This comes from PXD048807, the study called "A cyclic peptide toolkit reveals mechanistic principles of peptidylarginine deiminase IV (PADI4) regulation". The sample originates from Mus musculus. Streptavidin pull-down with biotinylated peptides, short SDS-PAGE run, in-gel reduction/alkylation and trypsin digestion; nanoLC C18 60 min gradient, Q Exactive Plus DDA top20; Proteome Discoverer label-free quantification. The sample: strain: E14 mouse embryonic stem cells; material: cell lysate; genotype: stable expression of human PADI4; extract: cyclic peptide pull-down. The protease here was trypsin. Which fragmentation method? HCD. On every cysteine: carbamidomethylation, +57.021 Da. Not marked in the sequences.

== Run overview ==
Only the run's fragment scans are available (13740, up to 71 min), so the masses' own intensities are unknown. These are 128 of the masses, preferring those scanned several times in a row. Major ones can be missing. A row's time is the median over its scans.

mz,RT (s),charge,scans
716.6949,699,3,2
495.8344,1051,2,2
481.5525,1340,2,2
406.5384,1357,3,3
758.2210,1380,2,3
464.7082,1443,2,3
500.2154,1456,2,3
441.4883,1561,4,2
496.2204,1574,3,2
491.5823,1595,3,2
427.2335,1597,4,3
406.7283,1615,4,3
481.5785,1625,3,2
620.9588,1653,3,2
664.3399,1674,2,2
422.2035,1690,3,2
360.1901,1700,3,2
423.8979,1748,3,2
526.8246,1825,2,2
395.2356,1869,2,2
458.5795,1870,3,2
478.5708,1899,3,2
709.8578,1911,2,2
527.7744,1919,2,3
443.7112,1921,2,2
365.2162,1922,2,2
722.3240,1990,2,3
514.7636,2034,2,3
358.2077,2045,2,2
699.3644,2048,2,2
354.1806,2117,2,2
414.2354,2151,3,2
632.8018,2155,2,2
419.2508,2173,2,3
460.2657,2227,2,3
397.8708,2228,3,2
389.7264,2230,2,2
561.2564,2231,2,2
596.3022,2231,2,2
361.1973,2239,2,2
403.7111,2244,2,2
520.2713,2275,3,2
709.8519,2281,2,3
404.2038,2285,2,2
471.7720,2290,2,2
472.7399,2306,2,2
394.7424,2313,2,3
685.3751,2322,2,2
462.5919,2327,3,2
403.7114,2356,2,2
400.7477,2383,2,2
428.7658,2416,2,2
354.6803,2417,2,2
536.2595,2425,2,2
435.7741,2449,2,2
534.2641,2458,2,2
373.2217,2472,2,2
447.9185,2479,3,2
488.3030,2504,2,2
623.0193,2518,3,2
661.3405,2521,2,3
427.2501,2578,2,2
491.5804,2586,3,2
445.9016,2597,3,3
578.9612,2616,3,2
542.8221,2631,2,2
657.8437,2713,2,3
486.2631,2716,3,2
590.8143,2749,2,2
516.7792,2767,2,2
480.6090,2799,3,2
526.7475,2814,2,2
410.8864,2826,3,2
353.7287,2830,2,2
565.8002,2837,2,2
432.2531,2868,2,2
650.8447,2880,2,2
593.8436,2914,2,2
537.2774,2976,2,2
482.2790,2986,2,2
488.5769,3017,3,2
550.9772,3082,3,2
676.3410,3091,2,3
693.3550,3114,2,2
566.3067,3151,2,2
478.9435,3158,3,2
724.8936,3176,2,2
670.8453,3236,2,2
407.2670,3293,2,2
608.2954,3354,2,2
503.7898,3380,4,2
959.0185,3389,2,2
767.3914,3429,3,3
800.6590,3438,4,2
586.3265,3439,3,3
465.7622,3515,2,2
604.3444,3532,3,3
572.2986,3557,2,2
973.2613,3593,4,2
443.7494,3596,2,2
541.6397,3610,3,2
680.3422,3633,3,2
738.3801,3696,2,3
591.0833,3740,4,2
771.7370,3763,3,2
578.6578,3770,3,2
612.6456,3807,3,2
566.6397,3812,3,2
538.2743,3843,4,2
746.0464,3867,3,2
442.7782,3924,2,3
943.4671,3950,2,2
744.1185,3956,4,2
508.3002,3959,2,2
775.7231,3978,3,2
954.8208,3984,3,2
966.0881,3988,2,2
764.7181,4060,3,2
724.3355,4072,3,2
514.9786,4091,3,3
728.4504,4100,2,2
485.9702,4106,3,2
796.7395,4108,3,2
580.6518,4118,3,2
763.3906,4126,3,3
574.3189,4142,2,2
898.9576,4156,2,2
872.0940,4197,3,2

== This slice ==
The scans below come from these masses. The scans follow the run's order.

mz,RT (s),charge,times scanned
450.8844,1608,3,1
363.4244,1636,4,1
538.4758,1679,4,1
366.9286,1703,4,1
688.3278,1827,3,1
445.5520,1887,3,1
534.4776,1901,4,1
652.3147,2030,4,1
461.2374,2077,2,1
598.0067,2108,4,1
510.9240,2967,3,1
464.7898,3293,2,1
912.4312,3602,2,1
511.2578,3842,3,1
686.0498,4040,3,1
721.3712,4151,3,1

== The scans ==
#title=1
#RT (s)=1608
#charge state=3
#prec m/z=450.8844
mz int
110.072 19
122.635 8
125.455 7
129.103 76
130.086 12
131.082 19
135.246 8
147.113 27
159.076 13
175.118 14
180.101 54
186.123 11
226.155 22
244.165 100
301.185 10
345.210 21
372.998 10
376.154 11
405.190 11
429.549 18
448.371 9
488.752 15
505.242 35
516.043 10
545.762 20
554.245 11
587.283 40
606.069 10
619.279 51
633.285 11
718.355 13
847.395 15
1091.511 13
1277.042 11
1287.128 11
Peak identities: [(129.103, "y(1)-H2O+"), (130.086, "y(1)-NH3+"), (147.113, "y(1)+"), (226.155, "y(2)-H2O+"), (244.165, "y(2)+"), (345.210, "y(3)+"), (376.154, "b(3)+"), (429.549, "parent-CH4SO+++"), (505.242, "y(4)+"), (545.762, "y(9)++"), (554.245, "b(9)++"), (587.283, "y(5)-NH3+"), (619.279, "y(10)++"), (633.285, "b(5)+"), (718.355, "y(6)+"), (847.395, "y(7)+")]
Peptide matches: {"LM(ox)DKENVCTPK": "99%"}

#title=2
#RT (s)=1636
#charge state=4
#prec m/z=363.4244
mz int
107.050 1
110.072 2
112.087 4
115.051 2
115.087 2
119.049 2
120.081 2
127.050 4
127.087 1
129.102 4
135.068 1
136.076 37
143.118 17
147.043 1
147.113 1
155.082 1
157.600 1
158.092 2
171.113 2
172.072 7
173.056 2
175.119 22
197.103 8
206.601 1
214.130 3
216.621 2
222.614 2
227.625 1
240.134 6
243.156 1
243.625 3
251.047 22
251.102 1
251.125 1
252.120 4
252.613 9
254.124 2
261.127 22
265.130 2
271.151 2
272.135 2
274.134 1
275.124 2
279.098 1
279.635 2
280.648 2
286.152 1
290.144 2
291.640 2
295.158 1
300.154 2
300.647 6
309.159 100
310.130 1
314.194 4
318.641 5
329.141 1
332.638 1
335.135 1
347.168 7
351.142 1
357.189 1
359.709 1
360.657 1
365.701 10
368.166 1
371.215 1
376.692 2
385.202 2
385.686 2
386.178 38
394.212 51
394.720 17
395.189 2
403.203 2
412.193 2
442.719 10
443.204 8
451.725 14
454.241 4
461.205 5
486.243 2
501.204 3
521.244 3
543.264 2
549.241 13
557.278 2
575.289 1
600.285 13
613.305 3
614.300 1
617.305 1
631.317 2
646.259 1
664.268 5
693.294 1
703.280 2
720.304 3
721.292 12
Peak identities: [(112.087, "R-NH3 immonium"), (115.051, "int GG"), (136.076, "Y immonium"), (143.118, "int GI-CO"), (158.092, "y(1)-NH3+"), (171.113, "int GI"), (173.056, "int GD"), (175.119, "y(1)+"), (197.103, "b(2)-NH3+"), (214.130, "b(2)+"), (243.156, "a(3)+"), (243.625, "y(4)-NH3++"), (251.102, "int DY-CO"), (254.124, "b(3)-NH3+"), (271.151, "b(3)+"), (272.135, "y(2)-H2O+"), (275.124, "b(5)++"), (279.098, "int DY"), (280.648, "y(5)++"), (290.144, "y(2)+"), (300.154, "y(6)-H2O++"), (300.647, "y(6)-NH3++"), (309.159, "y(6)++"), (332.638, "b(6)++"), (347.168, "y(3)+"), (357.189, "y(7)-NH3++"), (365.701, "y(7)++"), (368.166, "b(4)-H2O+"), (385.202, "y(8)-H2O++"), (386.178, "b(4)+"), (394.212, "y(8)++"), (442.719, "y(9)-H2O++"), (451.725, "y(9)++"), (486.243, "y(4)-NH3+"), (521.244, "a(5)+"), (543.264, "y(5)-NH3+"), (549.241, "b(5)+"), (600.285, "y(6)-NH3+"), (617.305, "y(6)+"), (646.259, "b(6)-H2O+"), (664.268, "b(6)+"), (693.294, "a(7)+"), (703.280, "b(7)-H2O+"), (721.292, "b(7)+")]
Peptide matches: {"GRGDYDGIGGRGDR": "99%"}

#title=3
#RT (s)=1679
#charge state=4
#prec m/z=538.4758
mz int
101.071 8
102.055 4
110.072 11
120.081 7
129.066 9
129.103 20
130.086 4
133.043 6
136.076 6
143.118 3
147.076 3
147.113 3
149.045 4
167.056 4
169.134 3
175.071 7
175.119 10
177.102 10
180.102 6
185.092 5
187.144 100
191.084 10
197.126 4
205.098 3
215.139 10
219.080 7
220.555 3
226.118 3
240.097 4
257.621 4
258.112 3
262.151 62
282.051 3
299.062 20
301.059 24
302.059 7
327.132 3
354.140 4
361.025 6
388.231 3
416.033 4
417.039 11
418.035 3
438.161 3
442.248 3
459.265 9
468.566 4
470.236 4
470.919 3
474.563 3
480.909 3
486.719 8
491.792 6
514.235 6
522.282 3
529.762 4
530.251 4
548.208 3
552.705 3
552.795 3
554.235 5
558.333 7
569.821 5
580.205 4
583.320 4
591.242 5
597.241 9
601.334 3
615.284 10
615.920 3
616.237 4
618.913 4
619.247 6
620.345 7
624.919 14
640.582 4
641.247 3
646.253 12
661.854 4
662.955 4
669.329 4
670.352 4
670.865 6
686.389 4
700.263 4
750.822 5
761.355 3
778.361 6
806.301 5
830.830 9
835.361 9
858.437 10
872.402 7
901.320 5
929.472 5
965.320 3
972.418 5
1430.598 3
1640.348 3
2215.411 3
Peak identities: [(102.055, "E immonium"), (110.072, "H immonium"), (133.043, "C(cam) immonium"), (136.076, "Y immonium"), (175.119, "y(1)+"), (187.144, "a(2)+"), (197.126, "b(2)-H2O+"), (215.139, "b(2)+"), (257.621, "y(4)++"), (262.151, "y(2)+"), (354.140, "int THD"), (486.719, "y(8)++"), (514.235, "y(4)+"), (554.235, "y(13)+++"), (597.241, "y(14)+++"), (615.284, "y(5)+"), (646.253, "y(15)+++"), (750.822, "y(12)++"), (778.361, "y(6)+"), (830.830, "y(13)++"), (835.361, "y(7)+"), (972.418, "y(8)+")]
Peptide matches: {"TLM(ox)ECCRPDHGYTHDSR": "99%"}

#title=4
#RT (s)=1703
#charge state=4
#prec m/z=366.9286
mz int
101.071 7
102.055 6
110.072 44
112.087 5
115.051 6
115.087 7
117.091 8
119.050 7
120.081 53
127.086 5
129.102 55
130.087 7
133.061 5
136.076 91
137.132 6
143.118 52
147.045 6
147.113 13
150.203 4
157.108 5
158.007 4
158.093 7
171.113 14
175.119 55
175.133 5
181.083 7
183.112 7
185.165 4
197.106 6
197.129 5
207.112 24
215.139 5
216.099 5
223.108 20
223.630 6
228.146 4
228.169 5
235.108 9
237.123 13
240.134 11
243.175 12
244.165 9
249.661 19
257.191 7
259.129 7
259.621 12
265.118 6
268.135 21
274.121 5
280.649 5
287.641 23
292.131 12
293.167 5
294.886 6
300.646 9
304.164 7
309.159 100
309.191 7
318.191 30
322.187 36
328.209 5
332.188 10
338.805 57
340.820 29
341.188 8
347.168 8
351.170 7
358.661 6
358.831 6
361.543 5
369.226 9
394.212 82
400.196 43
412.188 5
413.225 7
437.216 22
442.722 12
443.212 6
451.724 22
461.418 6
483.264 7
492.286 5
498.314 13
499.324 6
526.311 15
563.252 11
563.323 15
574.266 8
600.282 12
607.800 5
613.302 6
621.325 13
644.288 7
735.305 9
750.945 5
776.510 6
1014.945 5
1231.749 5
Against scan 2, the neutral mass is about 14.02 Da heavier. The peaks in common include scan 2's y(1)+, y(3)+, y(5)++, y(6)++, y(8)++ and y(9)++. Shifted by that mass: that scan's b(2)+ to 228.146, b(4)+ to 400.196, b(5)+ to 563.252, b(7)+ to 735.305.
Peak identities: [(112.087, "R-NH3 immonium"), (136.076, "Y immonium"), (157.108, "y(1)-H2O+"), (158.093, "y(1)-NH3+"), (175.119, "y(1)+"), (228.146, "b(2)+"), (268.135, "b(3)-NH3+"), (280.649, "y(5)++"), (300.646, "y(6)-NH3++"), (309.159, "y(6)++"), (347.168, "y(3)+"), (394.212, "y(8)++"), (400.196, "b(4)+"), (442.722, "y(9)-H2O++"), (443.212, "y(9)-NH3++"), (451.724, "y(9)++"), (563.252, "b(5)+"), (600.282, "y(6)-NH3+"), (735.305, "b(7)+")]
Peptide matches: {"GR(me)GDYDGIGGRGDR": "85%"}

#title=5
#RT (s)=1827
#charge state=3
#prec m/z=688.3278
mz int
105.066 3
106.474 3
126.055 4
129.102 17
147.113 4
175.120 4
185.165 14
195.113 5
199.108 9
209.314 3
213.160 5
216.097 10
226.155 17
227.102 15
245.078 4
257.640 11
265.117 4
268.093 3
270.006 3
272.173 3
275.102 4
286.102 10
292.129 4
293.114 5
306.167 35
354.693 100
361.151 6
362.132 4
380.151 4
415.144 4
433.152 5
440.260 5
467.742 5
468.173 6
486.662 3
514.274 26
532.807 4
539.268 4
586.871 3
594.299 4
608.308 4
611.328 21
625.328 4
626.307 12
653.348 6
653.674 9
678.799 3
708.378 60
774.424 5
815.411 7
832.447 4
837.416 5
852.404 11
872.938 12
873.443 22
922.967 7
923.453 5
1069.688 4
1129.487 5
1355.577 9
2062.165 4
Peak identities: [(175.120, "y(1)+"), (195.113, "int PP"), (199.108, "int PE-CO"), (226.155, "int PK"), (227.102, "int PE"), (257.640, "y(5)++"), (286.102, "b(3)-H2O+"), (306.167, "y(6)++"), (354.693, "y(7)++"), (415.144, "b(4)-H2O+"), (433.152, "b(4)+"), (467.742, "y(9)++"), (514.274, "y(5)+"), (594.299, "y(6)-NH3+"), (611.328, "y(6)+"), (708.378, "y(7)+"), (837.416, "y(8)+"), (852.404, "b(17)++"), (1129.487, "b(11)+"), (1355.577, "b(13)+")]
Peptide matches: {"DSTEAPKPESSPEPPPGQGR": "90%"}

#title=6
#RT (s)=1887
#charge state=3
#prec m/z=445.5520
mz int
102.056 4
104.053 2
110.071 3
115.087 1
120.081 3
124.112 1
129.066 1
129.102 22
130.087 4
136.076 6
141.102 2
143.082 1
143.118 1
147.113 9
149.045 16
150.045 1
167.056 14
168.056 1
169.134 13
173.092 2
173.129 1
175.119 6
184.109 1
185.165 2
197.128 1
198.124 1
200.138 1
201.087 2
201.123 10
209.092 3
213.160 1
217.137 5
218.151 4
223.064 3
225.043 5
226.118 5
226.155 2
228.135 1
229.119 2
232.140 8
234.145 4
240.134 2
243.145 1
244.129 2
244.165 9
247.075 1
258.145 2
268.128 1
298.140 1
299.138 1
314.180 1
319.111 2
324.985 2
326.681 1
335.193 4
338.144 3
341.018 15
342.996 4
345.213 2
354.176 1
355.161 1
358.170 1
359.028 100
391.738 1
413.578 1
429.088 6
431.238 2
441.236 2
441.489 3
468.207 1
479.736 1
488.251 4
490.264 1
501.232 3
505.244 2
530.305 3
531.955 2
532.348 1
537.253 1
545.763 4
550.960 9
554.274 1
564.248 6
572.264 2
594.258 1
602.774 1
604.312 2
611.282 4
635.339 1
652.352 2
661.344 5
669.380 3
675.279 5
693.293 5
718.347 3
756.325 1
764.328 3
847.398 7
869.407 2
Relative to scan 1, the neutral mass is about 16.00 Da lighter. Shared peaks include scan 1's y(1)+, y(2)+, y(3)+, y(4)+, y(7)+ and y(9)++. Moved by the same mass, divided by the ion's charge: scan 1's y(10)++ to 611.282.
Peak identities: [(102.056, "E immonium"), (104.053, "M immonium"), (129.102, "y(1)-H2O+"), (130.087, "y(1)-NH3+"), (147.113, "y(1)+"), (217.137, "a(2)+"), (226.155, "y(2)-H2O+"), (244.165, "y(2)+"), (345.213, "y(3)+"), (479.736, "y(8)-NH3++"), (488.251, "b(4)+"), (505.244, "y(4)+"), (537.253, "y(9)-NH3++"), (545.763, "y(9)++"), (602.774, "y(10)-NH3++"), (604.312, "y(5)+"), (611.282, "y(10)++"), (847.398, "y(7)+")]
Peptide matches: {"LMDKENVCTPK": "90%"}

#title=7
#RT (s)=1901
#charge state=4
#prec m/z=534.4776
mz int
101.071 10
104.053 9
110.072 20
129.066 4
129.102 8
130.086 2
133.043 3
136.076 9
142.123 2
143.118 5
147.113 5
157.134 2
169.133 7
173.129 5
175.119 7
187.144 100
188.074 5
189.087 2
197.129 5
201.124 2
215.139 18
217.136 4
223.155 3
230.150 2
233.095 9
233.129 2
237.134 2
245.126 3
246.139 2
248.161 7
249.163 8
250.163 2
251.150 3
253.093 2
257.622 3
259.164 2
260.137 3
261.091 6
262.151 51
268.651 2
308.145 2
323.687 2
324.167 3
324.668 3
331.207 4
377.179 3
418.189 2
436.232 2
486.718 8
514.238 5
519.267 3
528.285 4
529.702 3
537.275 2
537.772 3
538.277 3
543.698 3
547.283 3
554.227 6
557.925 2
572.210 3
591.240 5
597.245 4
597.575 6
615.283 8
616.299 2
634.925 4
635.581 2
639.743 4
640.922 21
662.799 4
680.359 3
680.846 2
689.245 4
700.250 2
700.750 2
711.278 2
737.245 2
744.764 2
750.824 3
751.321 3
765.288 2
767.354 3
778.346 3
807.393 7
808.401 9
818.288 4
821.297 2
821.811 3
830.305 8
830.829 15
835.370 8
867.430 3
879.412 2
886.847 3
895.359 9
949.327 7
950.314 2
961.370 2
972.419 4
Relative to scan 3, the neutral mass is about 15.99 Da lighter. The peaks in common include scan 3's y(6)+, y(7)+, y(8)+, y(8)++, y(12)++, y(13)++, y(13)+++ and y(14)+++. Moved by the same mass, divided by the ion's charge: that scan's y(15)+++ to 640.922.
Peak identities: [(104.053, "M immonium"), (110.072, "H immonium"), (133.043, "C(cam) immonium"), (136.076, "Y immonium"), (175.119, "y(1)+"), (187.144, "a(2)+"), (197.129, "b(2)-H2O+"), (215.139, "b(2)+"), (233.095, "int ME-CO"), (245.126, "y(2)-NH3+"), (253.093, "int DH"), (257.622, "y(4)++"), (261.091, "int ME"), (262.151, "y(2)+"), (308.145, "y(5)++"), (377.179, "y(3)+"), (418.189, "y(7)++"), (486.718, "y(8)++"), (514.238, "y(4)+"), (554.227, "y(13)+++"), (597.245, "y(14)+++"), (597.575, "y(14)+++ isotope"), (615.283, "y(5)+"), (640.922, "y(15)+++"), (750.824, "y(12)++"), (751.321, "y(12)++ isotope"), (778.346, "y(6)+"), (830.829, "y(13)++"), (835.370, "y(7)+"), (886.847, "y(14)-NH3++"), (895.359, "y(14)++"), (972.419, "y(8)+")]
Peptide matches: {"TLMECCRPDHGYTHDSR": "99%"}

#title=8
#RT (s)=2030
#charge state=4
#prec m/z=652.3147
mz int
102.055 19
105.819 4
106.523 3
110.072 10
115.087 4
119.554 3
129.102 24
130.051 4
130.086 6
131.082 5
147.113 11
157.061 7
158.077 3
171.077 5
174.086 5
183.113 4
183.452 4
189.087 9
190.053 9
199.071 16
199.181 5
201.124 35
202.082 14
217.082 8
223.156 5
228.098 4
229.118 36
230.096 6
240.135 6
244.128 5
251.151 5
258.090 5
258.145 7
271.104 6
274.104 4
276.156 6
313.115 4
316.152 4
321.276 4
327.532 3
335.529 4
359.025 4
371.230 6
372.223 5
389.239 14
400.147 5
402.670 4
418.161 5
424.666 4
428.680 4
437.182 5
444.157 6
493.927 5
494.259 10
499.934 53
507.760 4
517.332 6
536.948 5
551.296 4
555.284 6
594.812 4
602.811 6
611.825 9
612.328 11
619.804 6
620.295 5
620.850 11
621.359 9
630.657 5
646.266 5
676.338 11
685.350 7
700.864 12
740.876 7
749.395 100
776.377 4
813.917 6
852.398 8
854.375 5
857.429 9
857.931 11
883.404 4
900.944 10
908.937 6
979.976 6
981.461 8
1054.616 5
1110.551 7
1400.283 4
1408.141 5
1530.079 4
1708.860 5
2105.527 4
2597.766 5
Peak identities: [(102.055, "E immonium"), (129.102, "y(1)-H2O+"), (130.086, "y(1)-NH3+"), (147.113, "y(1)+"), (171.077, "int TS-H2O"), (174.086, "int SN-CO"), (189.087, "int TS"), (199.071, "int ES-H2O"), (201.124, "a(2)+"), (202.082, "int SN"), (217.082, "int ES"), (229.118, "b(2)+"), (230.096, "int PC-CO"), (258.090, "int PC"), (258.145, "y(2)-H2O+"), (274.104, "int SEG"), (276.156, "y(2)+"), (316.152, "b(3)+"), (371.230, "y(3)-H2O+"), (389.239, "y(3)+"), (444.157, "int PCAD"), (499.934, "y(13)+++"), (517.332, "y(4)+"), (620.850, "y(11)++"), (646.266, "b(6)+"), (700.864, "y(12)++"), (740.876, "y(13)-NH3++"), (749.395, "y(13)++"), (813.917, "y(14)++"), (857.429, "y(15)++"), (857.931, "y(15)++ isotope"), (900.944, "y(16)++"), (979.976, "y(18)++"), (1054.616, "y(9)+")]
Peptide matches: {"VESNSEGTSSEPCADRPNAVKLEK as its M+2 isotope": "99%"}

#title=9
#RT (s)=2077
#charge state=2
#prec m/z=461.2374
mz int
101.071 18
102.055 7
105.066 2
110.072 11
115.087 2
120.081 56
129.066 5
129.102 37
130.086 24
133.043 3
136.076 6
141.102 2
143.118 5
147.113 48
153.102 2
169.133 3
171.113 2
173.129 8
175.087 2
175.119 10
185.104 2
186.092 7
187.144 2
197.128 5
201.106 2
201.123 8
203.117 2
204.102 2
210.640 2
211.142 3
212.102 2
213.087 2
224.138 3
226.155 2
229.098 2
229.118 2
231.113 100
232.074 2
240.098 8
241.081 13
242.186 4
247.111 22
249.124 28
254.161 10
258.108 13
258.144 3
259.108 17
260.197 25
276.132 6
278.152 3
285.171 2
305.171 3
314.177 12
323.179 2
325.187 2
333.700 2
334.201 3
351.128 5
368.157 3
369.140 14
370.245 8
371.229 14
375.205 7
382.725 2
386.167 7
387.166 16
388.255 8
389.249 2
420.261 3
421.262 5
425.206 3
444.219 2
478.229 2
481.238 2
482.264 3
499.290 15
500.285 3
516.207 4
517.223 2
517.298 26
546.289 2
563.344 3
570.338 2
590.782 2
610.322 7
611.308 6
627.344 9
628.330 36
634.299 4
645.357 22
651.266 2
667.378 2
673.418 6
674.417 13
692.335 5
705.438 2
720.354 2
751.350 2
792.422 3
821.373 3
Peak identities: [(101.071, "Q immonium"), (102.055, "a(1)+"), (120.081, "F immonium"), (129.102, "y(1)-H2O+"), (130.086, "y(1)-NH3+"), (147.113, "y(1)+"), (240.098, "int QE-H2O"), (242.186, "y(2)-H2O+"), (249.124, "a(2)+"), (258.108, "int QE"), (259.108, "b(2)-H2O+"), (260.197, "y(2)+"), (276.132, "int FQ"), (314.177, "y(5)-H2O++"), (323.179, "y(5)++"), (368.157, "int QEQ-H2O"), (370.245, "y(3)-H2O+"), (371.229, "y(3)-NH3+"), (386.167, "int QEQ"), (387.166, "b(3)-H2O+"), (388.255, "y(3)+"), (499.290, "y(4)-H2O+"), (516.207, "b(4)-H2O+"), (517.298, "y(4)+"), (627.344, "y(5)-H2O+"), (628.330, "y(5)-NH3+"), (645.357, "y(5)+"), (792.422, "y(6)+")]
Peptide matches: {"EFQEQLK": "99%"}

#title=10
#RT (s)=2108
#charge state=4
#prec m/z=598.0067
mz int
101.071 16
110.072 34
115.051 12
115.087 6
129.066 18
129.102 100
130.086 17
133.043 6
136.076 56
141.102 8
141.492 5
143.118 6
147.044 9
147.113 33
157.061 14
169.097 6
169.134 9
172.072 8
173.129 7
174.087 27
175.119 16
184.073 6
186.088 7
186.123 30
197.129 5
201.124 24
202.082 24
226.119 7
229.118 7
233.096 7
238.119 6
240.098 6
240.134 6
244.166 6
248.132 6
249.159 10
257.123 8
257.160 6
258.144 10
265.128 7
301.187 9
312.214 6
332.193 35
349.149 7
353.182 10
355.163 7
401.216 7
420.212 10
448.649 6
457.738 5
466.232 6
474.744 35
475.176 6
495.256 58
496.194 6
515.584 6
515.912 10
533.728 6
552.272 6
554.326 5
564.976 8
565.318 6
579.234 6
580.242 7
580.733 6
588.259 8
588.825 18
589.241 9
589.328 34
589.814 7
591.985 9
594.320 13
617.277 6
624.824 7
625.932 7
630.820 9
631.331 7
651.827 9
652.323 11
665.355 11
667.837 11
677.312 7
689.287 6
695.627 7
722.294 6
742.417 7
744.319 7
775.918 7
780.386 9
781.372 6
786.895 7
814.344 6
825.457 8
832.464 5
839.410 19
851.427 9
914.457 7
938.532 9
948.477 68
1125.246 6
Peak identities: none made
Peptide matches: none found

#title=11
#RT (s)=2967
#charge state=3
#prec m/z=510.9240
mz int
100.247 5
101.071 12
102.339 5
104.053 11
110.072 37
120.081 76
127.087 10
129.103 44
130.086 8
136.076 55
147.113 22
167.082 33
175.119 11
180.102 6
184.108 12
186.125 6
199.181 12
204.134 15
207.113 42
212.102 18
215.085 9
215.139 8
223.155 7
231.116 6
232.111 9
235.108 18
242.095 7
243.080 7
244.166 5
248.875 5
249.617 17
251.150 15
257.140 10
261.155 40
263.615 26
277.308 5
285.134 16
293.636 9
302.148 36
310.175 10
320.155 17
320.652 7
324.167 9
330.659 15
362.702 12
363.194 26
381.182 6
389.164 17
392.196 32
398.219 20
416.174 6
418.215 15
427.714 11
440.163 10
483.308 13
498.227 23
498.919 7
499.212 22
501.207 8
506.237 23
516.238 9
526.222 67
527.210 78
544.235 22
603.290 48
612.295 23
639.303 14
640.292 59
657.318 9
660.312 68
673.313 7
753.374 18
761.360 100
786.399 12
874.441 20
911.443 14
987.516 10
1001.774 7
Peak identities: [(101.071, "a(1)+"), (104.053, "M immonium"), (110.072, "H immonium"), (120.081, "F immonium"), (129.103, "y(1)-H2O+"), (130.086, "y(1)-NH3+"), (147.113, "y(1)+"), (184.108, "int PN-CO"), (186.125, "y(2)-H2O+"), (204.134, "y(2)+"), (212.102, "int PN"), (215.139, "int IT"), (223.155, "int HI-CO"), (232.111, "a(2)+"), (242.095, "b(2)-H2O+"), (243.080, "b(2)-NH3+"), (251.150, "int HI"), (257.140, "int FH-CO"), (261.155, "y(3)+"), (263.615, "b(4)-H2O++"), (285.134, "int FH"), (293.636, "y(6)-NH3++"), (302.148, "y(6)++"), (320.155, "b(5)-H2O++"), (320.652, "b(5)-NH3++"), (330.659, "y(7)++"), (381.182, "y(8)++"), (389.164, "b(3)-H2O+"), (392.196, "y(4)+"), (398.219, "int FHI"), (416.174, "int MFH"), (427.714, "b(7)-NH3++"), (506.237, "y(5)+"), (516.238, "a(4)+"), (526.222, "b(4)-H2O+"), (527.210, "b(4)-NH3+"), (544.235, "b(4)+"), (603.290, "y(6)+"), (639.303, "b(5)-H2O+"), (640.292, "b(5)-NH3+"), (657.318, "b(5)+"), (660.312, "y(7)+"), (753.374, "b(6)-NH3+"), (761.360, "y(8)+"), (874.441, "y(9)+"), (911.443, "b(8)-NH3+"), (987.516, "y(10)+")]
Peptide matches: {"QMFHIITGPNMGGK": "99%"}

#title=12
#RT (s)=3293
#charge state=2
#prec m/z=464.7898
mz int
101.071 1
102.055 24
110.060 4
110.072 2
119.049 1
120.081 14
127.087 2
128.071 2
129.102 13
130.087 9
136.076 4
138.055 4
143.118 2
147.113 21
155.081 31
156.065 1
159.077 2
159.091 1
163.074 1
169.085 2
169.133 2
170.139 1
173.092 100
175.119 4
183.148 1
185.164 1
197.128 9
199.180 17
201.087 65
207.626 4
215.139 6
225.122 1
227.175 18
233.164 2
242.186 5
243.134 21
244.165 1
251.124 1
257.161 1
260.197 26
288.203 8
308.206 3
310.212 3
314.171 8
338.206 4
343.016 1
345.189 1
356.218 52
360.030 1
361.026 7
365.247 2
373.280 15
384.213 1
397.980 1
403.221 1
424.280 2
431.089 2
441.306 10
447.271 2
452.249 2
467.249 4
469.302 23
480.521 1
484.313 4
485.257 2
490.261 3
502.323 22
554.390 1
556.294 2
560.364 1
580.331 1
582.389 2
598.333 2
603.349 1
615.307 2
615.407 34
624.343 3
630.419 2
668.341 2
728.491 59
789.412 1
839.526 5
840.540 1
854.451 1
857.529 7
Peak identities: [(102.055, "E immonium"), (129.102, "y(1)-H2O+"), (130.087, "y(1)-NH3+"), (147.113, "y(1)+"), (173.092, "a(2)+"), (199.180, "int LL-CO"), (201.087, "b(2)+"), (215.139, "int EL-CO"), (225.122, "int EL-H2O"), (227.175, "int LL"), (242.186, "y(2)-H2O+"), (243.134, "int EL"), (260.197, "y(2)+"), (308.206, "y(5)++"), (314.171, "b(3)+"), (338.206, "int ELL-H2O"), (356.218, "int ELL"), (373.280, "y(3)+"), (469.302, "int LLEI"), (484.313, "y(4)-H2O+"), (485.257, "int ELLE"), (502.323, "y(4)+"), (556.294, "b(5)+"), (615.407, "y(5)+"), (728.491, "y(6)+"), (839.526, "y(7)-H2O+"), (857.529, "y(7)+")]
Peptide matches: {"AELLEIIK": "99%"}

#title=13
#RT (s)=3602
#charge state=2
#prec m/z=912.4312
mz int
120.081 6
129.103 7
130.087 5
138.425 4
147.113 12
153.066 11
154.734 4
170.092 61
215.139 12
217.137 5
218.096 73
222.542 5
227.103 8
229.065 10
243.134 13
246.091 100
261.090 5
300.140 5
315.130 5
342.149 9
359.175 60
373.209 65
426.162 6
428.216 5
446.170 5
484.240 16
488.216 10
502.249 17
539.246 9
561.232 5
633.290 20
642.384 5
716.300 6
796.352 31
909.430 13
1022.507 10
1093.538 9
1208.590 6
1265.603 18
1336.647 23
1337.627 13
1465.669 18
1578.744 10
Peak identities: [(129.103, "y(1)-H2O+"), (130.087, "y(1)-NH3+"), (147.113, "y(1)+"), (215.139, "int IE-CO"), (218.096, "a(2)+"), (227.103, "int EP"), (229.065, "b(2)-NH3+"), (243.134, "int IE"), (246.091, "b(2)+"), (261.090, "int ME"), (315.130, "int AGDA"), (342.149, "b(3)-NH3+"), (359.175, "b(3)+"), (373.209, "y(3)+"), (484.240, "y(4)-H2O+"), (488.216, "b(4)+"), (502.249, "y(4)+"), (633.290, "y(5)+"), (796.352, "y(6)+"), (909.430, "y(7)+"), (1022.507, "y(8)+"), (1208.590, "y(10)+"), (1265.603, "y(11)+"), (1336.647, "y(12)+"), (1465.669, "y(13)+"), (1578.744, "y(14)+")]
Peptide matches: {"NMIEAGDALIYMEPEK": "99%"}

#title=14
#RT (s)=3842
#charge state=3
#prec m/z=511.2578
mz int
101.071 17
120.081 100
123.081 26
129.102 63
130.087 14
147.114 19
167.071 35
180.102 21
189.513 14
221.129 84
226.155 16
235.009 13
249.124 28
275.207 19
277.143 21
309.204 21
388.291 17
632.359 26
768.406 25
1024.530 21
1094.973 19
Peak identities: [(120.081, "F immonium"), (129.102, "y(1)-H2O+"), (130.087, "y(1)-NH3+"), (147.114, "y(1)+"), (221.129, "a(2)+"), (249.124, "b(2)+"), (275.207, "y(2)+"), (388.291, "y(3)+"), (632.359, "y(5)+")]
Peptide matches: {"TFLMM(ox)M(ox)IEDIKK": "35%", "TFLM(ox)MM(ox)IEDIKK": "30%", "TFLM(ox)M(ox)MIEDIKK": "25%"}
The site of the modification is ambiguous.

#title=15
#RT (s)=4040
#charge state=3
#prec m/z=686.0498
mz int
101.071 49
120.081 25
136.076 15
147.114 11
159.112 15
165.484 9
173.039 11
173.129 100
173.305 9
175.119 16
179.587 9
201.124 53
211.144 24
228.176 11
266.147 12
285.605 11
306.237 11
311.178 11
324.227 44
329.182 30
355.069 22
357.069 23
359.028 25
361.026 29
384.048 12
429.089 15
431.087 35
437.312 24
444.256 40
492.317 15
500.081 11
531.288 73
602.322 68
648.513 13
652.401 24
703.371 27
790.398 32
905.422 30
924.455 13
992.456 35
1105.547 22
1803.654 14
Peak identities: [(101.071, "Q immonium"), (173.129, "a(2)+"), (175.119, "y(1)+"), (201.124, "b(2)+"), (211.144, "int PL"), (266.147, "y(5)++"), (324.227, "int PLL"), (329.182, "b(3)+"), (437.312, "int PLLI"), (444.256, "y(4)+"), (531.288, "y(5)+"), (602.322, "y(6)+"), (652.401, "b(6)+"), (703.371, "y(7)+"), (790.398, "y(8)+"), (905.422, "y(9)+"), (992.456, "y(10)+"), (1105.547, "y(11)+")]
Peptide matches: {"SLQPLLISVLSDSTASPTAR": "99%"}

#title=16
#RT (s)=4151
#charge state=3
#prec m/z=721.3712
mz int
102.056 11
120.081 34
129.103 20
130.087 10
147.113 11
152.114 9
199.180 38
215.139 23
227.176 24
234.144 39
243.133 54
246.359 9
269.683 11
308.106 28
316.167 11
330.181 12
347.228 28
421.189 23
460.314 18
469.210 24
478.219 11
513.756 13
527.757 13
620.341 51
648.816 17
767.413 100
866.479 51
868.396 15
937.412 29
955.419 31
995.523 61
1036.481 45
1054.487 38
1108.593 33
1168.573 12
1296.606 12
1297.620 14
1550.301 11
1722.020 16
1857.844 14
Peak identities: [(102.056, "E immonium"), (120.081, "F immonium"), (129.103, "y(1)-H2O+"), (130.087, "y(1)-NH3+"), (147.113, "y(1)+"), (199.180, "a(2)+"), (215.139, "int LE-CO"), (227.176, "b(2)+"), (234.144, "y(2)+"), (243.133, "int LE"), (308.106, "int FC"), (347.228, "y(3)+"), (421.189, "int FCI"), (460.314, "y(4)+"), (469.210, "b(9)-H2O++"), (478.219, "b(9)++"), (527.757, "b(10)++"), (620.341, "y(5)+"), (648.816, "b(12)++"), (767.413, "y(6)+"), (866.479, "y(7)+"), (868.396, "b(8)+"), (937.412, "b(9)-H2O+"), (955.419, "b(9)+"), (995.523, "y(8)+"), (1036.481, "b(10)-H2O+"), (1054.487, "b(10)+"), (1108.593, "y(9)+"), (1296.606, "b(12)+")]
Peptide matches: {"ILACHGTDSVLEVFCILSK": "99%"}

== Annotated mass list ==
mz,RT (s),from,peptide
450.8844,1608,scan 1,LM(ox)DKENVCTPK
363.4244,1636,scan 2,GRGDYDGIGGRGDR
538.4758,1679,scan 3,TLM(ox)ECCRPDHGYTHDSR
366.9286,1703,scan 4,GR(me)GDYDGIGGRGDR
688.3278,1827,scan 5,DSTEAPKPESSPEPPPGQGR
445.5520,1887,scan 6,LMDKENVCTPK
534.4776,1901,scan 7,TLMECCRPDHGYTHDSR
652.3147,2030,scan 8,VESNSEGTSSEPCADRPNAVKLEK as its M+2 isotope
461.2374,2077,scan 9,EFQEQLK
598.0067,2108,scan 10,no label
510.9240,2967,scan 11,QMFHIITGPNMGGK
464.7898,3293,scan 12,AELLEIIK
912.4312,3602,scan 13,NMIEAGDALIYMEPEK
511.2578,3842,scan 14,TFLMM(ox)M(ox)IEDIKK (site uncertain)
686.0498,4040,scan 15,SLQPLLISVLSDSTASPTAR
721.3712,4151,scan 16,ILACHGTDSVLEVFCILSK